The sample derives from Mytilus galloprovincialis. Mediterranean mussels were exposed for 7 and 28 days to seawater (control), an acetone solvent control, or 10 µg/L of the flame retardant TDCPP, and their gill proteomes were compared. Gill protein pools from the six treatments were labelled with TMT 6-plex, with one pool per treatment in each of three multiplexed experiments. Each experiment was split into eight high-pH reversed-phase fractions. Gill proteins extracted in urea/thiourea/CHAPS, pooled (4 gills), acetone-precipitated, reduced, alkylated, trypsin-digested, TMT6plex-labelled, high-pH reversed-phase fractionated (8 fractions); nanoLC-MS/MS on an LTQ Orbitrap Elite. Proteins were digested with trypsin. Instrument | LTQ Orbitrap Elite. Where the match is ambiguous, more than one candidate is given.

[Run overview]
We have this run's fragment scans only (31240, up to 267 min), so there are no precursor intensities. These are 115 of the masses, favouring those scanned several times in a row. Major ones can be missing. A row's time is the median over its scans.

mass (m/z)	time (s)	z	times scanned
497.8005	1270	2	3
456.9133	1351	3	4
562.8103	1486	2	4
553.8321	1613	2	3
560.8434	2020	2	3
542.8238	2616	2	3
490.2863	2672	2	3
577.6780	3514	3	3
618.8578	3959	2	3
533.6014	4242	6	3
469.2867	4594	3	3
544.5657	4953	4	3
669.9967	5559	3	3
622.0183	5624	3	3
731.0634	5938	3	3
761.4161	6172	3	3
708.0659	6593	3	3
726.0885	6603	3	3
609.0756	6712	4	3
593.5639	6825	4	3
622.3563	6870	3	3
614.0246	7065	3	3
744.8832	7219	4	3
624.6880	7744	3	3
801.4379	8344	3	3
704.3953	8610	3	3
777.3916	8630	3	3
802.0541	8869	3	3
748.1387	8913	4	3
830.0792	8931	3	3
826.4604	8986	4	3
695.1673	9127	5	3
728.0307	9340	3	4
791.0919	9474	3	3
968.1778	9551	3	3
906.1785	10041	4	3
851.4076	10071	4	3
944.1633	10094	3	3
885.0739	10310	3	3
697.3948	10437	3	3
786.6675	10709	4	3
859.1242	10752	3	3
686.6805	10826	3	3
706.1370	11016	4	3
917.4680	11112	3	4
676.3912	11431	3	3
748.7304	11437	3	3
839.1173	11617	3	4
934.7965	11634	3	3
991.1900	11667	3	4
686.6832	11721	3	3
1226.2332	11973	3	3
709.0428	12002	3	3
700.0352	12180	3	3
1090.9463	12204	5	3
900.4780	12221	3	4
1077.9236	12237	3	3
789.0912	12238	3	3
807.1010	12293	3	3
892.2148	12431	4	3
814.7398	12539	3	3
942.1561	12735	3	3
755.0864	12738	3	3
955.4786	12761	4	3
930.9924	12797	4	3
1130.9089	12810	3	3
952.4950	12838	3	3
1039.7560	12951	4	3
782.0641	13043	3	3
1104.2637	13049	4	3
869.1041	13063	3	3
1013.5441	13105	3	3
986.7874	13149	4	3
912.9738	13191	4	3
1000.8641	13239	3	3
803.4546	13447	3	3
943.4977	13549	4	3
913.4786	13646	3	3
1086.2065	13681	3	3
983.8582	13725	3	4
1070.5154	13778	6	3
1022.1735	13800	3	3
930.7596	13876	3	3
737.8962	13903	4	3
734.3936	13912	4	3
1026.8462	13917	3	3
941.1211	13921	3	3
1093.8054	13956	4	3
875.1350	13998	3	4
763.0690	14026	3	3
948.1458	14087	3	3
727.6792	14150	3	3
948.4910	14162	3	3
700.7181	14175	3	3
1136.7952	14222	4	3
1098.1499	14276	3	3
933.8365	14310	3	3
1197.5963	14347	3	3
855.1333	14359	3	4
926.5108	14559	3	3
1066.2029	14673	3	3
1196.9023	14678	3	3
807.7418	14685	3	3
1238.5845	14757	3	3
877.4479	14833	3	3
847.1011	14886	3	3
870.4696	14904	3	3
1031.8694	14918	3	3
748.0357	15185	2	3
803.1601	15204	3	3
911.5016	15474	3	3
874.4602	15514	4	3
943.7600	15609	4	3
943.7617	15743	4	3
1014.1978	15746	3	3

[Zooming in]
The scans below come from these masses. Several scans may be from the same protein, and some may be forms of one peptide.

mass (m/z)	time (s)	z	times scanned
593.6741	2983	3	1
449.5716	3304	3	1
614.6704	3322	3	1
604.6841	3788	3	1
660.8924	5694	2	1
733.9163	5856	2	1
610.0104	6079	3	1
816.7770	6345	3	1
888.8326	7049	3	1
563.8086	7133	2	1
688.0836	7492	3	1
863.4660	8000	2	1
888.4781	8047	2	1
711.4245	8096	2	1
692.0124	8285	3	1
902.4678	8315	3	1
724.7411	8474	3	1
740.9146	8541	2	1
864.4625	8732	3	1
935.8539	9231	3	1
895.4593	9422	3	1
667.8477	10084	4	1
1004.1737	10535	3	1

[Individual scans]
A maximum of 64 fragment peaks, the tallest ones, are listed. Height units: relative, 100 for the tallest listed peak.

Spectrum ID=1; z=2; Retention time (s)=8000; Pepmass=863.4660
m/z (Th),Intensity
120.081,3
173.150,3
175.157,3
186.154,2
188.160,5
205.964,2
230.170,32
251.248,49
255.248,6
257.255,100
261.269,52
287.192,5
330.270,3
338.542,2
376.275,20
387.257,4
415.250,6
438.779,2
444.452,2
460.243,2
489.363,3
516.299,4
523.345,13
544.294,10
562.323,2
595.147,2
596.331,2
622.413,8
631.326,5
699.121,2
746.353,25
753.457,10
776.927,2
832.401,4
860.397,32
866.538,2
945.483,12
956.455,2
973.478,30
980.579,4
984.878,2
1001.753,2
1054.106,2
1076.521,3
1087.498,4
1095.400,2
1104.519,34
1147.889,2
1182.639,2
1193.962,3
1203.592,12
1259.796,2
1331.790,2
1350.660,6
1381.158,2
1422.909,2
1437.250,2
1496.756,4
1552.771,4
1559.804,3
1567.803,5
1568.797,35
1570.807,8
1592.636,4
Matched peaks: 376.28 [y1], 523.35 [y2], 622.41 [y3], 753.46 [y4], 866.54 [y5], 980.58 [y6], 1182.64 [y8], 287.19 [b1], 415.25 [b2], 544.29 [b3], 631.33 [b4], 746.35 [b5], 860.40 [b6], 973.48 [b7], 1104.52 [b8], 1203.59 [b9], 1350.66 [b10], 956.46 [b7-NH3], 1087.50 [b8-NH3], 387.26 [a2], 516.30 [a3], 832.40 [a6], 945.48 [a7], 1076.52 [a8], 120.08 [immonium F], 230.17 [intact tag]
Candidate sequences:
#1 [TMT6plex]-GQESDNLMVFK[TMT6plex] - very strong, 99%
From: EF-hand domain-containing protein (MGAL_10B077379, A0A8B6GMK6)

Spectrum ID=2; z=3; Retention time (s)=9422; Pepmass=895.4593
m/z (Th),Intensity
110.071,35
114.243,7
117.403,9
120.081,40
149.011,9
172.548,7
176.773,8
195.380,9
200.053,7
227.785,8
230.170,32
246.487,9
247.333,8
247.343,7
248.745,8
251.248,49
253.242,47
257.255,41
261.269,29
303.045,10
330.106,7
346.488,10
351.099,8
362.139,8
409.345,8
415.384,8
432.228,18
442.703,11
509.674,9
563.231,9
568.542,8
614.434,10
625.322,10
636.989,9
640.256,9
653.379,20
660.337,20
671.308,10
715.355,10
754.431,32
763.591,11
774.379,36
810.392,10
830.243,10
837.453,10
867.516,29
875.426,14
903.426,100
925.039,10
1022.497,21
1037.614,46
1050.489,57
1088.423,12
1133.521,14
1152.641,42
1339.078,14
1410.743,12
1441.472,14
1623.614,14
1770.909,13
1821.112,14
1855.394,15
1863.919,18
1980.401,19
Matched peaks: 653.38 [y3], 754.43 [y4], 867.52 [y5], 1037.61 [y7], 1152.64 [y8], 432.23 [b2], 660.34 [b4], 774.38 [b5], 903.43 [b6], 1050.49 [b7], 1133.52 [b8-CH4SO], 875.43 [a6], 1022.50 [a7], 110.07 [immonium H], 120.08 [immonium F], 230.17 [intact tag]
Candidate sequences:
#1 [TMT6plex]-SDLDNEFM[Oxidation]VVHN[Deamidated]GIITNYK[TMT6plex] - strong, 90%
From: glutamine--fructose-6-phosphate transaminase (isomerizing) (MGAL_10B057027, A0A8B6ETS8)

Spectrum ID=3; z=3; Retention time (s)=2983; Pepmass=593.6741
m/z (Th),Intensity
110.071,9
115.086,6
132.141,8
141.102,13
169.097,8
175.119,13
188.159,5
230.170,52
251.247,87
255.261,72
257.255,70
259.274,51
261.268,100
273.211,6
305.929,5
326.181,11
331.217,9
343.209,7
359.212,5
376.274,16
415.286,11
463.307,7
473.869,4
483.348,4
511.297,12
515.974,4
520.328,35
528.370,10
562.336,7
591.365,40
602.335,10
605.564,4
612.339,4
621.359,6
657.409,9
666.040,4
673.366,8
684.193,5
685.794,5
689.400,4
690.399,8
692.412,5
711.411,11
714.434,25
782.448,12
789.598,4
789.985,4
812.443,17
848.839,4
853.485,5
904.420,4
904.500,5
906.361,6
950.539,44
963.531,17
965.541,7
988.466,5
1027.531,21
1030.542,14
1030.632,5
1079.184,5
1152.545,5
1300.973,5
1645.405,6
Matched peaks: 175.12 [y1], 343.21 [y3], 511.30 [y5], 612.34 [y6], 711.41 [y7], 782.45 [y8], 853.49 [y9], 950.54 [y10], 359.21 [b1], 602.34 [b4], 673.37 [b5], 326.18 [y3-NH3], 812.44 [b6-NH3], 331.22 [a1], 230.17 [intact tag]
Candidate sequences:
#1 [TMT6plex]-ETAAARPAAVTPAPAR - very strong, 99%
From: RRM domain-containing protein (MGAL_10B020971, A0A8B6BZT7)

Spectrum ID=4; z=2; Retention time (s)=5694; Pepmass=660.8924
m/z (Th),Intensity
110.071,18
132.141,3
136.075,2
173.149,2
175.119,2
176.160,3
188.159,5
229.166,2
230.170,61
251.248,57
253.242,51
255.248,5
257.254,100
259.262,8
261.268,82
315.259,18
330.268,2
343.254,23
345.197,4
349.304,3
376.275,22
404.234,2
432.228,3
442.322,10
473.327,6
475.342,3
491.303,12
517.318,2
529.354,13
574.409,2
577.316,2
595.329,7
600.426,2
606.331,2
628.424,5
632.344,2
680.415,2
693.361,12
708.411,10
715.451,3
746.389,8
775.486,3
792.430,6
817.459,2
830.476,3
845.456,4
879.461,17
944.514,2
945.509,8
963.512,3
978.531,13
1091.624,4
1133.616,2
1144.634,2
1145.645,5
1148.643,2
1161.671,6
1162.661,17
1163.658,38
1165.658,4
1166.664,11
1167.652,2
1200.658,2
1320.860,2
Matched peaks: 376.28 [y1], 491.30 [y2], 606.33 [y3], 693.36 [y4], 792.43 [y5], 879.46 [y6], 978.53 [y7], 343.25 [b1], 442.32 [b2], 529.35 [b3], 628.42 [b4], 715.45 [b5], 830.48 [b6], 945.51 [b7], 315.26 [a1], 600.43 [a4], 230.17 [intact tag]
Candidate sequences:
#1 [TMT6plex]-IVSVSDDK[TMT6plex] - very strong, 99%
From: WD repeat-containing protein 61 (MGAL_10B026587, A0A8B6GS64)

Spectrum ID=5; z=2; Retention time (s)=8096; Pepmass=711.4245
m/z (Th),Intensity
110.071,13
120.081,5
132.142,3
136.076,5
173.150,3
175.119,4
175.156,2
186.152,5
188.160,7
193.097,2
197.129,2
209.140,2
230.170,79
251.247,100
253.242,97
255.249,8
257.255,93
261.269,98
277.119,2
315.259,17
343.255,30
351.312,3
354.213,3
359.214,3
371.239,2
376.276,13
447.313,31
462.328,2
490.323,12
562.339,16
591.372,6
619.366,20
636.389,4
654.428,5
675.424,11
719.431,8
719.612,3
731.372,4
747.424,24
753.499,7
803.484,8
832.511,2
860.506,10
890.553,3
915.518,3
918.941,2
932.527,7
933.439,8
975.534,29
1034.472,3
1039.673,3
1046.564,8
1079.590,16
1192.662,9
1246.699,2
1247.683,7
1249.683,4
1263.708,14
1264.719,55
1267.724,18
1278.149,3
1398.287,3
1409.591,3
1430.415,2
Matched peaks: 376.28 [y1], 447.31 [y2], 562.34 [y3], 675.42 [y4], 803.48 [y5], 932.53 [y6], 1079.59 [y7], 343.26 [b1], 490.32 [b2], 619.37 [b3], 747.42 [b4], 860.51 [b5], 975.53 [b6], 1046.56 [b7], 315.26 [a1], 462.33 [a2], 591.37 [a3], 719.43 [a4], 832.51 [a5], 120.08 [immonium F], 230.17 [intact tag]
Candidate sequences:
#1 [TMT6plex]-LFEQIDAK[TMT6plex] - very strong, 99%
From: Cytosolic nonspecific dipeptidase (MGAL_10B086191, A0A8B6FAQ9)

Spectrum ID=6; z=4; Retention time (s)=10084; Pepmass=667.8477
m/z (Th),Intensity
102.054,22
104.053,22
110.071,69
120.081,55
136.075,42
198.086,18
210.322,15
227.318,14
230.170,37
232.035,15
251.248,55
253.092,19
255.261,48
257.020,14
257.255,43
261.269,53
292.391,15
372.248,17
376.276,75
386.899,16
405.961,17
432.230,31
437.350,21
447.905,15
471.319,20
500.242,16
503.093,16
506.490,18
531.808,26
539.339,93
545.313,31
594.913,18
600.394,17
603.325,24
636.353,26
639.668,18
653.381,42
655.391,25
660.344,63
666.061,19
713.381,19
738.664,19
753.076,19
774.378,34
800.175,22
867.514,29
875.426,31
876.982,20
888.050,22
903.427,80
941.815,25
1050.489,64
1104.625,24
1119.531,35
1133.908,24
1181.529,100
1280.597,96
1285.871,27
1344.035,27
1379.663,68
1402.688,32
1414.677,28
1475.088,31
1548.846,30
Compared with scan 2, the neutral mass is about 15.99 Da lighter. The peaks in common include scan 2's b2, b4, b5, b6, b7, y3 and y5.
Matched peaks: 376.28 [y1], 539.34 [y2], 653.38 [y3], 867.51 [y5], 432.23 [b2], 545.31 [b3], 660.34 [b4], 774.38 [b5], 903.43 [b6], 1050.49 [b7], 1181.53 [b8], 1280.60 [b9], 1379.66 [b10], 636.35 [y3-NH3], 875.43 [a6], 253.09 [int HN[Deamidated]], 102.05 [immonium E], 104.05 [immonium M], 110.07 [immonium H], 120.08 [immonium F], 136.08 [immonium Y], 230.17 [intact tag]
Candidate sequences:
#1 [TMT6plex]-SDLDNEFMVVHN[Deamidated]GIITNYK[TMT6plex] - strong, 90%
From: glutamine--fructose-6-phosphate transaminase (isomerizing) (MGAL_10B057027, A0A8B6ETS8)

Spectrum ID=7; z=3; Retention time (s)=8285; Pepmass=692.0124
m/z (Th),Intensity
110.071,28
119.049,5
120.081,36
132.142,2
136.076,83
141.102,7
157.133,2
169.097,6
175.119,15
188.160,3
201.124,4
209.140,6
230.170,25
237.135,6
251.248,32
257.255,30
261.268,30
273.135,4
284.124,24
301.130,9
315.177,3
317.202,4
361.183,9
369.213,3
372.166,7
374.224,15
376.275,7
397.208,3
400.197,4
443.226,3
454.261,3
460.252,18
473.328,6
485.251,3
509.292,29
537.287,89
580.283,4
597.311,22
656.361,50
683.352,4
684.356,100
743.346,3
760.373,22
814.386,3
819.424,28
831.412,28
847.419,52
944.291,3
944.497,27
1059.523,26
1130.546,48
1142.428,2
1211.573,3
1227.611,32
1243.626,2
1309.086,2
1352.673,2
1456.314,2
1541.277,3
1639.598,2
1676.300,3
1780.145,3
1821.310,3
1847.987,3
Matched peaks: 175.12 [y1], 361.18 [y3], 460.25 [y4], 597.31 [y5], 760.37 [y6], 831.41 [y7], 944.50 [y8], 1059.52 [y9], 1227.61 [y11], 317.20 [b1], 374.22 [b2], 537.29 [b3], 684.36 [b4], 847.42 [b5], 1130.55 [b8], 1243.63 [b9], 443.23 [y4-NH3], 580.28 [y5-NH3], 743.35 [y6-NH3], 814.39 [y7-NH3], 509.29 [a3], 656.36 [a4], 819.42 [a5], 141.10 [int PA-CO], 169.10 [int PA], 209.14 [int HV-CO], 237.14 [int HV], 273.14 [int YH-CO], 284.12 [int PAD], 301.13 [int YH], 372.17 [int AYH], 397.21 [int PADL], 400.20 [int YHV], 485.25 [int LAYH], 110.07 [immonium H], 120.08 [immonium F], 136.08 [immonium Y], 230.17 [intact tag]
Candidate sequences:
#1 [TMT6plex]-SGYFYPADLAYHVGER - very strong, 99%
From: EF-hand domain-containing protein (MGAL_10B077379, A0A8B6GMK6)

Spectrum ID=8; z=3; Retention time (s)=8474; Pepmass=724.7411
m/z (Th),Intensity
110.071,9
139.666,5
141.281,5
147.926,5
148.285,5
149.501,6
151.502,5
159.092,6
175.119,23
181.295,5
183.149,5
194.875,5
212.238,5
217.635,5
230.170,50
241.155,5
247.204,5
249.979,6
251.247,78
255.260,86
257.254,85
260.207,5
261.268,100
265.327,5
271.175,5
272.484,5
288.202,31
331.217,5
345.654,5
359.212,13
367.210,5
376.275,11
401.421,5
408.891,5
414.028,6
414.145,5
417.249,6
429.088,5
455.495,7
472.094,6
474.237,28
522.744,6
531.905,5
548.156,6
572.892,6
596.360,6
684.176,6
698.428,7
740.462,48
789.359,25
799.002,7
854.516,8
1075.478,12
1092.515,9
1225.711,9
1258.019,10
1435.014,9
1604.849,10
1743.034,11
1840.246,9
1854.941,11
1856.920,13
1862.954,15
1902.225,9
Matched peaks: 175.12 [y1], 288.20 [y2], 417.25 [y3], 740.46 [y6], 359.21 [b1], 474.24 [b2], 789.36 [b4], 1075.48 [b7], 271.18 [y2-NH3], 331.22 [a1], 159.09 [immonium W], 230.17 [intact tag]
Candidate sequences:
#1 [TMT6plex]-EDWESQAK[TMT6plex]PIIELR - very strong, 99%
From: Engulfment and cell motility protein 1 (MGAL_10B041568, A0A8B6HUT0)

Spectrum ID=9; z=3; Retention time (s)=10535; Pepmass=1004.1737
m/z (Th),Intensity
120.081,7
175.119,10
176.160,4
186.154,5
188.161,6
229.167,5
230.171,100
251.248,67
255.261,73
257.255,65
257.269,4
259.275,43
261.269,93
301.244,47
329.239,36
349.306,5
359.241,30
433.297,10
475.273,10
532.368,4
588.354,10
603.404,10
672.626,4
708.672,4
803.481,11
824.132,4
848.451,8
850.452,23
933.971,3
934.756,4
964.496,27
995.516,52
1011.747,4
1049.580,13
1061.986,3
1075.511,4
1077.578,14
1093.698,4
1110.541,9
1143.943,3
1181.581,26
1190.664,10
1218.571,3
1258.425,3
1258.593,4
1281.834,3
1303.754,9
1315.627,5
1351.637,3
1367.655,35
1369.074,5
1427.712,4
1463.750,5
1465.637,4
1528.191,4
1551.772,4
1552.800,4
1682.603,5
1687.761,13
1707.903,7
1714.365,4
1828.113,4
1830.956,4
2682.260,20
Matched peaks: 175.12 [y1], 359.24 [y3], 848.45 [y8], 995.52 [y9], 1110.54 [y10], 1181.58 [y11], 1367.66 [y12], 2682.26 [y21], 329.24 [b1], 1707.90 [y13-NH3], 301.24 [a1], 120.08 [immonium F], 230.17 [intact tag]
Candidate sequences:
#1 [TMT6plex]-VPTNEEEEEK[TMT6plex]WADFSSISDLAR - strong, 90%
From: Serine/threonine-protein phosphatase 6 regulatory subunit 3 (MGAL_10B025671, A0A8B6H459)

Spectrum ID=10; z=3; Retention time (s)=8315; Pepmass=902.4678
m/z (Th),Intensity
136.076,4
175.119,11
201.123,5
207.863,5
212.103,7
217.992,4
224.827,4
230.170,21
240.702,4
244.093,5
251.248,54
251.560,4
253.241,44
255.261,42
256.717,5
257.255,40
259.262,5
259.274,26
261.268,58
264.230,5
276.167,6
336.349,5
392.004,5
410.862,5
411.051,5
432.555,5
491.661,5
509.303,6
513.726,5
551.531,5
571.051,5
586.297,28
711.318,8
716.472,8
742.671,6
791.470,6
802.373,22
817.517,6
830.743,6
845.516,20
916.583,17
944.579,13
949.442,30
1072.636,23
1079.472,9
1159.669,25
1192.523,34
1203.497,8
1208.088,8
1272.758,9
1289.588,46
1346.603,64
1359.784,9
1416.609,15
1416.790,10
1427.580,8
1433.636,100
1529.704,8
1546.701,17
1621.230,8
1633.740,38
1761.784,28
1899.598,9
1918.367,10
Matched peaks: 175.12 [y1], 276.17 [y2], 586.30 [y4], 802.37 [y6], 949.44 [y7], 1192.52 [y9], 1289.59 [y10], 1346.60 [y11], 1433.64 [y12], 1546.70 [y13], 1633.74 [y14], 1761.78 [y15], 716.47 [b2], 845.52 [b3], 944.58 [b4], 1072.64 [b5], 1159.67 [b6], 1272.76 [b7], 1359.78 [b8], 1416.79 [b9], 1416.61 [y12-NH3], 1529.70 [y13-NH3], 817.52 [a3], 916.58 [a4], 201.12 [int SL], 212.10 [int PN], 244.09 [int NE], 136.08 [immonium Y], 230.17 [intact tag]
Candidate sequences:
#1 [TMT6plex]-K[TMT6plex]EEVQSLSGPNEFSEFYTR - very strong, 99%
From: Splicing factor 3A subunit 3 (MGAL_10B023730, A0A8B6FGC6)

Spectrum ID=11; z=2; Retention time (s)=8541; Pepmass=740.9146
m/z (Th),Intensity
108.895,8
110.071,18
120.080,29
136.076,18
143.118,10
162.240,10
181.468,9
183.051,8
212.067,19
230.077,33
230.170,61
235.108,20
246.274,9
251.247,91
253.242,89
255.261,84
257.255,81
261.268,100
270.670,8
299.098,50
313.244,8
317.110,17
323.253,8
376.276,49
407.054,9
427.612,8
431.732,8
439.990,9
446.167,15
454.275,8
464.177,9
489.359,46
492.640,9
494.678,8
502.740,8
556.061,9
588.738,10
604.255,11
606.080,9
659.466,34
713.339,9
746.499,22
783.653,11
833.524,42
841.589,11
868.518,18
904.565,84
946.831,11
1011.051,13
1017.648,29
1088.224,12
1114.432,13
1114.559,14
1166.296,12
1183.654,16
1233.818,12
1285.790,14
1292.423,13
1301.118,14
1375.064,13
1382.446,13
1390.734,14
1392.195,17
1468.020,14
Matched peaks: 376.28 [y1], 489.36 [y2], 659.47 [y4], 746.50 [y5], 833.52 [y6], 904.57 [y7], 1017.65 [y8], 230.08 [b2], 317.11 [b3], 464.18 [b4], 212.07 [b2-H2O], 299.10 [b3-H2O], 446.17 [b4-H2O], 120.08 [immonium F], 230.17 [intact tag]
Candidate sequences:
#1 NDSFLASSGLLK[TMT6plex] - very strong, 99%
From: Serine/threonine-protein phosphatase 6 regulatory subunit 3 (MGAL_10B025671, A0A8B6H459)

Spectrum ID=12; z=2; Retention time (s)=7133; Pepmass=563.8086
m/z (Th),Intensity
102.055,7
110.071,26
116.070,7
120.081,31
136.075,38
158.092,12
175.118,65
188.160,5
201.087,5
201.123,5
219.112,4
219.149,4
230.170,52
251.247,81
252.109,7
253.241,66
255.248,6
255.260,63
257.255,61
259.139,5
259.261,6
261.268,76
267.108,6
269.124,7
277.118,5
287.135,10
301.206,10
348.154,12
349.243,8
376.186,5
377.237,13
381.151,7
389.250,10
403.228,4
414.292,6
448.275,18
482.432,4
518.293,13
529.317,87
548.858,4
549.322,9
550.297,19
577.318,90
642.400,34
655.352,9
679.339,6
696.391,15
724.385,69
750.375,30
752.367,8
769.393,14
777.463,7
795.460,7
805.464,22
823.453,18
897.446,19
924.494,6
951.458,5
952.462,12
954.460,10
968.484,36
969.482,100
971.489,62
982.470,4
Matched peaks: 175.12 [y1], 403.23 [y3], 550.30 [y4], 679.34 [y5], 750.38 [y6], 377.24 [b1], 448.28 [b2], 577.32 [b3], 724.39 [b4], 823.45 [b5], 158.09 [y1-NH3], 287.14 [y2-NH3], 349.24 [a1], 549.32 [a3], 696.39 [a4], 795.46 [a5], 348.15 [int AEF], 376.19 [int EFV], 102.06 [immonium E], 120.08 [immonium F], 230.17 [intact tag]
Candidate sequences:
#1 [TMT6plex]-FAEFVER - very strong, 99%
From: RRM domain-containing protein (MGAL_10B020971, A0A8B6BZT7)

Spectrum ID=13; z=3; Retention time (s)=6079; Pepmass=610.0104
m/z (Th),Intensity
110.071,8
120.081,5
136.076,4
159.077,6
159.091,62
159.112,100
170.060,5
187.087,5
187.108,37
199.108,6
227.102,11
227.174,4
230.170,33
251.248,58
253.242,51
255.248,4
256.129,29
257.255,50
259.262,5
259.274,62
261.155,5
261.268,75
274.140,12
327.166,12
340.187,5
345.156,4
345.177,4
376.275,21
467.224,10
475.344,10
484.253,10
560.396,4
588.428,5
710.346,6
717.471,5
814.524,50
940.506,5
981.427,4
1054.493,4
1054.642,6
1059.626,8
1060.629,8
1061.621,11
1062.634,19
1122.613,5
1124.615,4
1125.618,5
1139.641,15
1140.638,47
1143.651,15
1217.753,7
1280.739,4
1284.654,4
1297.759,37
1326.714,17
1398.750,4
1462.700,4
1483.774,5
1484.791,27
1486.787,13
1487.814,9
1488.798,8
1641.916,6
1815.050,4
Matched peaks: 376.28 [y1], 475.34 [y2], 588.43 [y3], 717.47 [y4], 814.52 [y5], 1297.76 [y9], 1641.92 [y12], 187.11 [b2], 274.14 [b3], 345.18 [b4], 1054.64 [y7-NH3], 1280.74 [y9-NH3], 256.13 [b3-H2O], 327.17 [b4-H2O], 159.11 [a2], 340.19 [int PEI], 345.16 [int SAW], 484.25 [int PETR], 710.35 [int PETRPE], 159.09 [immonium W], 230.17 [intact tag]
Candidate sequences:
#1 SVSAWPETRPEIVK[TMT6plex] - very strong, 99%
From: Cytosolic nonspecific dipeptidase (MGAL_10B086191, A0A8B6FAQ9)

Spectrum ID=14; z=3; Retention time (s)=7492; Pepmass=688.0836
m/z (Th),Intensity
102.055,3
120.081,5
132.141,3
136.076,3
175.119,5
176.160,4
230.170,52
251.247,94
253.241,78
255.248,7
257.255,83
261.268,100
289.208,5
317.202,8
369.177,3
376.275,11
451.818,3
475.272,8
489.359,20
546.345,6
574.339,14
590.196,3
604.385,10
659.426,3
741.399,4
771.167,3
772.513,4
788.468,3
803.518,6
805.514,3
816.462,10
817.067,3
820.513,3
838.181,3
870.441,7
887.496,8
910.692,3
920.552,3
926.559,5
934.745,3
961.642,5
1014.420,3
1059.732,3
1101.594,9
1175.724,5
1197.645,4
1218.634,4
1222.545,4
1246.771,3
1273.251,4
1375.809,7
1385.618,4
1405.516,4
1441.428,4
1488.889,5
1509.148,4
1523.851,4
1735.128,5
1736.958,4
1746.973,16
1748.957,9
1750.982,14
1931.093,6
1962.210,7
Matched peaks: 376.28 [y1], 489.36 [y2], 604.39 [y3], 961.64 [y4], 1175.72 [y6], 1246.77 [y7], 1375.81 [y8], 1488.89 [y9], 317.20 [b1], 475.27 [b3], 574.34 [b4], 816.46 [b6], 887.50 [b7], 1101.59 [b9], 289.21 [a1], 546.35 [a4], 788.47 [a6], 102.06 [immonium E], 230.17 [intact tag]
Candidate sequences:
#1 [TMT6plex]-STGVIEAVDK[TMT6plex]DLK[TMT6plex] - very strong, 99%
From: N-lysine methyltransferase SETD6 (MGAL_10B038181, A0A8B6BUQ5)

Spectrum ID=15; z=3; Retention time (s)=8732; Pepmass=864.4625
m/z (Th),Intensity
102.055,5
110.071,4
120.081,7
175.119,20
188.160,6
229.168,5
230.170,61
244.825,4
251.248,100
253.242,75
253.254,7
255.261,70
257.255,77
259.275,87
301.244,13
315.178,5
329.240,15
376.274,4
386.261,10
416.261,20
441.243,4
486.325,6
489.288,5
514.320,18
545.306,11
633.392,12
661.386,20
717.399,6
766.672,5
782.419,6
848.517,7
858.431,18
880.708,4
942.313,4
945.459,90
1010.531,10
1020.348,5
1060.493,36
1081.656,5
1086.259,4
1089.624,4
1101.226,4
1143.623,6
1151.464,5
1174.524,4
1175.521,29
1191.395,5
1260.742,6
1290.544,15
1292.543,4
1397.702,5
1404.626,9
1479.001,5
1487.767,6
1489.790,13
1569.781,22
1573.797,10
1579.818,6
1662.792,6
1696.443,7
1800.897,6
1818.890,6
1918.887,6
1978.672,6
Matched peaks: 175.12 [y1], 416.26 [y4], 545.31 [y5], 858.43 [y8], 945.46 [y9], 1060.49 [y10], 1175.52 [y11], 1290.54 [y12], 329.24 [b1], 386.26 [b2], 514.32 [b3], 661.39 [b4], 1800.90 [y15-NH3], 301.24 [a1], 486.33 [a3], 633.39 [a4], 102.06 [immonium E], 120.08 [immonium F], 230.17 [intact tag]
Candidate sequences:
#1 [TMT6plex]-VGQFIGK[TMT6plex]IDDDSPSEEAGLR - very strong, 99%
From: Na(+)/H(+) exchange regulatory cofactor NHE-RF1 (MGAL_10B090183, A0A8B6EU84)

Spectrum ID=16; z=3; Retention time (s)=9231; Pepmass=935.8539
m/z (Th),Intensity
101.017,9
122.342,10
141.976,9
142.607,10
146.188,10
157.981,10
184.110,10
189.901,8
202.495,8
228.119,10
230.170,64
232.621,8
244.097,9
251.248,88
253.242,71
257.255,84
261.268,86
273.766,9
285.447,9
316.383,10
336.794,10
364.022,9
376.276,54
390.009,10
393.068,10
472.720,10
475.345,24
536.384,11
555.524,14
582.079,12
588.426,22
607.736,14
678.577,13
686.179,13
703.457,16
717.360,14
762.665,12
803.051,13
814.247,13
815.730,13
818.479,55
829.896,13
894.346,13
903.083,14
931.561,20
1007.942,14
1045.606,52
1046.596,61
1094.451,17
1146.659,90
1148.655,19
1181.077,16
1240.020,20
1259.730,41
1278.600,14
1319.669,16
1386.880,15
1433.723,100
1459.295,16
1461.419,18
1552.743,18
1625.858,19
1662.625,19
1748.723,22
Matched peaks: 376.28 [y1], 475.35 [y2], 588.43 [y3], 703.46 [y4], 818.48 [y5], 1045.61 [y8], 1146.66 [y9], 1259.73 [y10], 931.56 [b4], 1046.60 [b5], 1319.67 [b8], 1433.72 [b9], 717.36 [b9++], 230.17 [intact tag]
Candidate sequences:
#1 [TMT6plex]-K[TMT6plex]NETDGSENIITGGIDDLVK[TMT6plex] - very strong, 99%
From: WD repeat-containing protein 61 (MGAL_10B026587, A0A8B6GS64)

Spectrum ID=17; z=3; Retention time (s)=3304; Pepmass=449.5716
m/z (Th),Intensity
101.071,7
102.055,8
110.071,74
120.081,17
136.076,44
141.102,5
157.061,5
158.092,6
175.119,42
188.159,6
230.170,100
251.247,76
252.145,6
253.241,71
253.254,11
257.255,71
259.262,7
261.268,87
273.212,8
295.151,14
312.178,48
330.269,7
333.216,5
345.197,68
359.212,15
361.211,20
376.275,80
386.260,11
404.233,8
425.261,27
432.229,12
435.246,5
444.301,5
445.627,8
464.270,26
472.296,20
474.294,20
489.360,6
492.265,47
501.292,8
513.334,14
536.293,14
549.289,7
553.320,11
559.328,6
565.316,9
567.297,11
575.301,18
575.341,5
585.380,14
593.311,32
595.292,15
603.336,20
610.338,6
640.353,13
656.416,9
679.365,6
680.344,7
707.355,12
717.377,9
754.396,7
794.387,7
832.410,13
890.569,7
Matched peaks: 175.12 [y1], 312.18 [y2], 425.26 [y3], 553.32 [y4], 640.35 [y5], 754.40 [y6], 345.20 [b1], 492.27 [b2], 593.31 [b3], 707.36 [b4], 794.39 [b5], 158.09 [y1-NH3], 295.15 [y2-NH3], 536.29 [y4-NH3], 575.30 [b3-H2O], 464.27 [a2], 565.32 [a3], 679.37 [a4], 101.07 [immonium Q], 110.07 [immonium H], 120.08 [immonium F], 230.17 [intact tag]
Candidate sequences:
#1 [TMT6plex]-DFTNSQLHR - very strong, 99%
From: Polypyrimidine tract-binding protein 1 (MGAL_10B090586, A0A8B6BKT4)

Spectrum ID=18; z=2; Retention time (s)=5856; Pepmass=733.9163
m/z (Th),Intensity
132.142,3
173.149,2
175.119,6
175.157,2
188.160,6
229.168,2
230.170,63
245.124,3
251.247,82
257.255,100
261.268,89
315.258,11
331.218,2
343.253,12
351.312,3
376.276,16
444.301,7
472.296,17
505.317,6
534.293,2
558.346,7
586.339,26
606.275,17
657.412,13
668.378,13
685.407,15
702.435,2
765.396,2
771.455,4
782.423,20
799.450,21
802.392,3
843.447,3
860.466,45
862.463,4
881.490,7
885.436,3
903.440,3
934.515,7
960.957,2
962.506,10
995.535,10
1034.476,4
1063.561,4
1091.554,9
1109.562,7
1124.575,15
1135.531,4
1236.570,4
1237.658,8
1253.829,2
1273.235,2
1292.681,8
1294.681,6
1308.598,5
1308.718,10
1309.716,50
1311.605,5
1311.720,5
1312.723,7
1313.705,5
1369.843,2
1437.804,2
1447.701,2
Matched peaks: 376.28 [y1], 505.32 [y2], 668.38 [y3], 782.42 [y4], 881.49 [y5], 995.54 [y6], 1124.58 [y7], 343.25 [b1], 472.30 [b2], 586.34 [b3], 685.41 [b4], 799.45 [b5], 962.51 [b6], 1091.55 [b7], 765.40 [y4-NH3], 315.26 [a1], 444.30 [a2], 558.35 [a3], 657.41 [a4], 771.46 [a5], 934.52 [a6], 1063.56 [a7], 230.17 [intact tag]
Candidate sequences:
#1 [TMT6plex]-LENVNYEK[TMT6plex] - very strong, 99%
From: glutamine--fructose-6-phosphate transaminase (isomerizing) (MGAL_10B057027, A0A8B6ETS8)

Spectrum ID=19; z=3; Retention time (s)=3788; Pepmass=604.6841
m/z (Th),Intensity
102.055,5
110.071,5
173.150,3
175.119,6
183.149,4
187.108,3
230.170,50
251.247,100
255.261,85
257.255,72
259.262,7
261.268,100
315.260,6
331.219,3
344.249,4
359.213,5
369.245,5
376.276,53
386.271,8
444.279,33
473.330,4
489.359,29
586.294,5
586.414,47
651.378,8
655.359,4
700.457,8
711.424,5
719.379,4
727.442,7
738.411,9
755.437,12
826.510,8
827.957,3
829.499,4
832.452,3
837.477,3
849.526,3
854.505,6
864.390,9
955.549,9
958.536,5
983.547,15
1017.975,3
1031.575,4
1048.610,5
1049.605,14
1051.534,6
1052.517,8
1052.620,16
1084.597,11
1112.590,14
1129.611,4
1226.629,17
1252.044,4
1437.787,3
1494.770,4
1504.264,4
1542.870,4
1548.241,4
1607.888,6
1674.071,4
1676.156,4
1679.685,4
Matched peaks: 376.28 [y1], 489.36 [y2], 586.41 [y3], 700.46 [y4], 829.50 [y5], 958.54 [y6], 386.27 [b1], 755.44 [b5], 854.51 [b6], 983.55 [b7], 1112.59 [b8], 1226.63 [b9], 651.38 [b4-NH3], 738.41 [b5-NH3], 837.48 [b6-NH3], 727.44 [a5], 826.51 [a6], 955.55 [a7], 1084.60 [a8], 102.06 [immonium E], 230.17 [intact tag]
Candidate sequences:
#1 [TMT6plex]-RPANSVEENPIK[TMT6plex] - very strong, 99%
From: N-lysine methyltransferase SETD6 (MGAL_10B038181, A0A8B6BUQ5)

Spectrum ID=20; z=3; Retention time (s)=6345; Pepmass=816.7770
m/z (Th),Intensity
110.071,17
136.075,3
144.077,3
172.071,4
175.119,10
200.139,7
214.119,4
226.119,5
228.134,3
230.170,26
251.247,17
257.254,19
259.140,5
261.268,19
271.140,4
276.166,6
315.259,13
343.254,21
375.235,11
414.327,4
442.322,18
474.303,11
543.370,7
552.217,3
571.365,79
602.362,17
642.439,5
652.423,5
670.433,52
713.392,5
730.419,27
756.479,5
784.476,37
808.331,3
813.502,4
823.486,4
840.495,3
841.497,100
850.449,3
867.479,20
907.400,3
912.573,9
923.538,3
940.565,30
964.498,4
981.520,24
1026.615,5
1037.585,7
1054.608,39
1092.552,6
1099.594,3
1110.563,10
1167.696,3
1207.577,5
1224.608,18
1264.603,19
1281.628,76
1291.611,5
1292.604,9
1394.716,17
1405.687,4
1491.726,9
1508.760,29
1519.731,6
Matched peaks: 175.12 [y1], 276.17 [y2], 375.24 [y3], 474.30 [y4], 602.36 [y5], 730.42 [y6], 867.48 [y7], 981.52 [y8], 1110.56 [y9], 1224.61 [y10], 1281.63 [y11], 1394.72 [y12], 1508.76 [y13], 343.25 [b1], 442.32 [b2], 571.37 [b3], 670.43 [b4], 784.48 [b5], 841.50 [b6], 940.57 [b7], 1054.61 [b8], 1167.70 [b9], 259.14 [y2-NH3], 713.39 [y6-NH3], 850.45 [y7-NH3], 964.50 [y8-NH3], 1092.55 [y9-H2O], 1207.58 [y10-NH3], 1264.60 [y11-NH3], 1491.73 [y13-NH3], 652.42 [b4-H2O], 823.49 [b6-H2O], 923.54 [b7-NH3], 1037.59 [b8-NH3], 315.26 [a1], 414.33 [a2], 543.37 [a3], 642.44 [a4], 756.48 [a5], 813.50 [a6], 912.57 [a7], 1026.62 [a8], 144.08 [int NG-CO], 172.07 [int NG], 200.14 [int NI-CO], 214.12 [int VN], 228.13 [int NI], 271.14 [int VNG], 110.07 [immonium H], 230.17 [intact tag]
Candidate sequences:
#1 [TMT6plex]-IVEVNGVNIGNENHQQVVTR - very strong, 99%
From: Na(+)/H(+) exchange regulatory cofactor NHE-RF1 (MGAL_10B090183, A0A8B6EU84)

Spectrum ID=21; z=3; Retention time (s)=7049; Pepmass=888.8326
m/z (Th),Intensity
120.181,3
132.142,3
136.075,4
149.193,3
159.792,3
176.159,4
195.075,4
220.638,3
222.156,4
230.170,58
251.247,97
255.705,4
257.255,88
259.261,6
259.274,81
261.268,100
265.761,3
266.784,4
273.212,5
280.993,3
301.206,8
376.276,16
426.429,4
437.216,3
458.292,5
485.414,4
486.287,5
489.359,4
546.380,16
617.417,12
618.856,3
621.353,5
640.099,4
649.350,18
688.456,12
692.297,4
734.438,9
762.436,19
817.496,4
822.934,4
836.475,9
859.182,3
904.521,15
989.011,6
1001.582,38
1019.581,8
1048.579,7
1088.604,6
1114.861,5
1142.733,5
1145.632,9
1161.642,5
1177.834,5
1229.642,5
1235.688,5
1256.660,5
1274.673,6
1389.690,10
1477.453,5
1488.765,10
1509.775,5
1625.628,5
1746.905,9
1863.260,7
Matched peaks: 376.28 [y1], 489.36 [y2], 546.38 [y3], 617.42 [y4], 688.46 [y5], 817.50 [y6], 904.52 [y7], 1001.58 [y8], 1088.60 [y9], 1145.63 [y10], 1274.67 [y11], 1389.69 [y12], 1488.77 [y13], 301.21 [b1], 486.29 [b3], 649.35 [b4], 762.44 [b5], 989.01 [b15++], 1256.66 [y11-H2O], 273.21 [a1], 458.29 [a3], 621.35 [a4], 734.44 [a5], 136.08 [immonium Y], 230.17 [intact tag]
Candidate sequences:
#1 [TMT6plex]-AGQYIGK[TMT6plex]VDEGSPSEAAGLK[TMT6plex] - very strong, 99%
From: Na(+)/H(+) exchange regulatory cofactor NHE-RF1 (MGAL_10B090183, A0A8B6EU84)

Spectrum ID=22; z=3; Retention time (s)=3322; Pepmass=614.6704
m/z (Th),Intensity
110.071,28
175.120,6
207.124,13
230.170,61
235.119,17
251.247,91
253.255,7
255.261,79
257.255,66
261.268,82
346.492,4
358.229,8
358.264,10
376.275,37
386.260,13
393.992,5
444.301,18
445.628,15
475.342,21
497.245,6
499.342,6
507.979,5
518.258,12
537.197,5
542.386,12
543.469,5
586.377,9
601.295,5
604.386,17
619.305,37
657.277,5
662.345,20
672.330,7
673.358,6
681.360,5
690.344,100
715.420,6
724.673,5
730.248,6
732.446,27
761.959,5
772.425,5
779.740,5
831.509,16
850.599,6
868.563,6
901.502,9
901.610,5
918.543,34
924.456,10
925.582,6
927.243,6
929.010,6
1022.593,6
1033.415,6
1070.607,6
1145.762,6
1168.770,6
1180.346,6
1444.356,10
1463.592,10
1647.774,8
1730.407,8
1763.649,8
Matched peaks: 376.28 [y1], 475.34 [y2], 604.39 [y3], 732.45 [y4], 831.51 [y5], 918.54 [y6], 358.23 [b1], 518.26 [b2], 619.31 [b3], 690.34 [b4], 924.46 [b6], 358.26 [y1-H2O], 586.38 [y3-H2O], 715.42 [y4-NH3], 601.30 [b3-H2O], 672.33 [b4-H2O], 497.25 [b7-H2O++], 662.35 [a4], 110.07 [immonium H], 230.17 [intact tag]
Candidate sequences:
#1 [TMT6plex]-QC[Carbamidomethyl]TAPHSVQEVK[TMT6plex] - very strong, 99%
From: Uncharacterized protein (MGAL_10B040954, A0A8B6HK15)

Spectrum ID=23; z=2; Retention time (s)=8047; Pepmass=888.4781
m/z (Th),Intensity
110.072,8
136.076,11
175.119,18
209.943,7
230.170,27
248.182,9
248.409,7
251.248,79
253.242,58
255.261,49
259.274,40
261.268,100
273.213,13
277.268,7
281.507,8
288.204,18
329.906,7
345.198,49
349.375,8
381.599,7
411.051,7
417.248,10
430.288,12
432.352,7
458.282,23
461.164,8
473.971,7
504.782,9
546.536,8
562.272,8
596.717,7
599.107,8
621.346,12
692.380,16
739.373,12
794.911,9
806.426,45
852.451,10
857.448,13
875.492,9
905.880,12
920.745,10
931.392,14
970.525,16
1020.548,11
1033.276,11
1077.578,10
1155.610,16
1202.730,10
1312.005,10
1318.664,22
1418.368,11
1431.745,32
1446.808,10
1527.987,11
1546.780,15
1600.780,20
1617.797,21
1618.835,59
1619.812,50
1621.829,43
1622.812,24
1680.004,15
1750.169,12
Matched peaks: 175.12 [y1], 288.20 [y2], 417.25 [y3], 857.45 [y8], 970.53 [y9], 1155.61 [y11], 1318.66 [y12], 1431.75 [y13], 345.20 [b1], 458.28 [b2], 621.35 [b3], 692.38 [b4], 806.43 [b5], 1020.55 [b7], 1077.58 [b8], 739.37 [y7-NH3], 430.29 [a2], 136.08 [immonium Y], 230.17 [intact tag]
Candidate sequences:
#1 [TMT6plex]-DLYANLTGPNAELR - very strong, 99%
From: Engulfment and cell motility protein 1 (MGAL_10B041568, A0A8B6HUT0)

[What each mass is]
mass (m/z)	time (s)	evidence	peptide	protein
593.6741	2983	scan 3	[TMT6plex]-ETAAARPAAVTPAPAR	RRM domain-containing protein (A0A8B6BZT7)
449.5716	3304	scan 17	[TMT6plex]-DFTNSQLHR	Polypyrimidine tract-binding protein 1 (A0A8B6BKT4)
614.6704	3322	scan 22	[TMT6plex]-QC[Carbamidomethyl]TAPHSVQEVK[TMT6plex]	Uncharacterized protein (A0A8B6HK15)
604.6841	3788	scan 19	[TMT6plex]-RPANSVEENPIK[TMT6plex]	N-lysine methyltransferase SETD6 (A0A8B6BUQ5)
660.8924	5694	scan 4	[TMT6plex]-IVSVSDDK[TMT6plex]	WD repeat-containing protein 61 (A0A8B6GS64)
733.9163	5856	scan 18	[TMT6plex]-LENVNYEK[TMT6plex]	glutamine--fructose-6-phosphate transaminase (isomerizing) (A0A8B6ETS8)
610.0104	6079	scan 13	SVSAWPETRPEIVK[TMT6plex]	Cytosolic nonspecific dipeptidase (A0A8B6FAQ9)
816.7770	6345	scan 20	[TMT6plex]-IVEVNGVNIGNENHQQVVTR	Na(+)/H(+) exchange regulatory cofactor NHE-RF1 (A0A8B6EU84)
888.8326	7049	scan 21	[TMT6plex]-AGQYIGK[TMT6plex]VDEGSPSEAAGLK[TMT6plex]	Na(+)/H(+) exchange regulatory cofactor NHE-RF1 (A0A8B6EU84)
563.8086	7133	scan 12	[TMT6plex]-FAEFVER	RRM domain-containing protein (A0A8B6BZT7)
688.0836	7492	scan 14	[TMT6plex]-STGVIEAVDK[TMT6plex]DLK[TMT6plex]	N-lysine methyltransferase SETD6 (A0A8B6BUQ5)
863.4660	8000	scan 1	[TMT6plex]-GQESDNLMVFK[TMT6plex]	EF-hand domain-containing protein (A0A8B6GMK6)
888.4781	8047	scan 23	[TMT6plex]-DLYANLTGPNAELR	Engulfment and cell motility protein 1 (A0A8B6HUT0)
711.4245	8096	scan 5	[TMT6plex]-LFEQIDAK[TMT6plex]	Cytosolic nonspecific dipeptidase (A0A8B6FAQ9)
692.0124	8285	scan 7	[TMT6plex]-SGYFYPADLAYHVGER	EF-hand domain-containing protein (A0A8B6GMK6)
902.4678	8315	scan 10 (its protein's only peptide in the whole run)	[TMT6plex]-K[TMT6plex]EEVQSLSGPNEFSEFYTR	Splicing factor 3A subunit 3 (A0A8B6FGC6) (rests on one peptide)
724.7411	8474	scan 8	[TMT6plex]-EDWESQAK[TMT6plex]PIIELR	Engulfment and cell motility protein 1 (A0A8B6HUT0)
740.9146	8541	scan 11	NDSFLASSGLLK[TMT6plex]	Serine/threonine-protein phosphatase 6 regulatory subunit 3 (A0A8B6H459)
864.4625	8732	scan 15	[TMT6plex]-VGQFIGK[TMT6plex]IDDDSPSEEAGLR	Na(+)/H(+) exchange regulatory cofactor NHE-RF1 (A0A8B6EU84)
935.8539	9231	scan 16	[TMT6plex]-K[TMT6plex]NETDGSENIITGGIDDLVK[TMT6plex]	WD repeat-containing protein 61 (A0A8B6GS64)
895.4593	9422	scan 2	[TMT6plex]-SDLDNEFM[Oxidation]VVHN[Deamidated]GIITNYK[TMT6plex]	glutamine--fructose-6-phosphate transaminase (isomerizing) (A0A8B6ETS8)
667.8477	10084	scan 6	[TMT6plex]-SDLDNEFMVVHN[Deamidated]GIITNYK[TMT6plex]	glutamine--fructose-6-phosphate transaminase (isomerizing) (A0A8B6ETS8)
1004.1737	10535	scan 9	[TMT6plex]-VPTNEEEEEK[TMT6plex]WADFSSISDLAR	Serine/threonine-protein phosphatase 6 regulatory subunit 3 (A0A8B6H459)

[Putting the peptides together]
- Scans 1 and 7: 2 peptides of EF-hand domain-containing protein (MGAL_10B077379, A0A8B6GMK6). These scans cover residues 22-48 of its 81 residues.
- Scans 2, 6 and 18: 2 peptides of glutamine--fructose-6-phosphate transaminase (isomerizing) (MGAL_10B057027, A0A8B6ETS8). These scans cover residues 81-88 and 117-135 of its 207 residues.
- Scans 3 and 12: 2 peptides of RRM domain-containing protein (MGAL_10B020971, A0A8B6BZT7). These scans cover residues 376-382 and 469-484 of its 705 residues.
- Scans 4 and 16: 2 peptides of WD repeat-containing protein 61 (MGAL_10B026587, A0A8B6GS64). These scans cover residues 27-46 and 290-297 of its 307 residues.
- Scans 5 and 13: 2 peptides of Cytosolic nonspecific dipeptidase (MGAL_10B086191, A0A8B6FAQ9). These scans cover residues 8-15 and 31-44 of its 211 residues.
- Scans 8 and 23: 2 peptides of Engulfment and cell motility protein 1 (MGAL_10B041568, A0A8B6HUT0). These scans cover residues 115-128 and 534-547 of its 735 residues.
- Scans 9 and 11: 2 peptides of Serine/threonine-protein phosphatase 6 regulatory subunit 3 (MGAL_10B025671, A0A8B6H459). These scans cover residues 736-757 and 888-899 of its 952 residues.
- Scans 14 and 19: 2 peptides of N-lysine methyltransferase SETD6 (MGAL_10B038181, A0A8B6BUQ5). These scans cover residues 7-18 and 153-165 of its 294 residues.
- Scans 15, 20 and 21: 3 peptides of Na(+)/H(+) exchange regulatory cofactor NHE-RF1 (MGAL_10B090183, A0A8B6EU84). These scans cover residues 35-54, 59-78 and 220-239 of its 531 residues.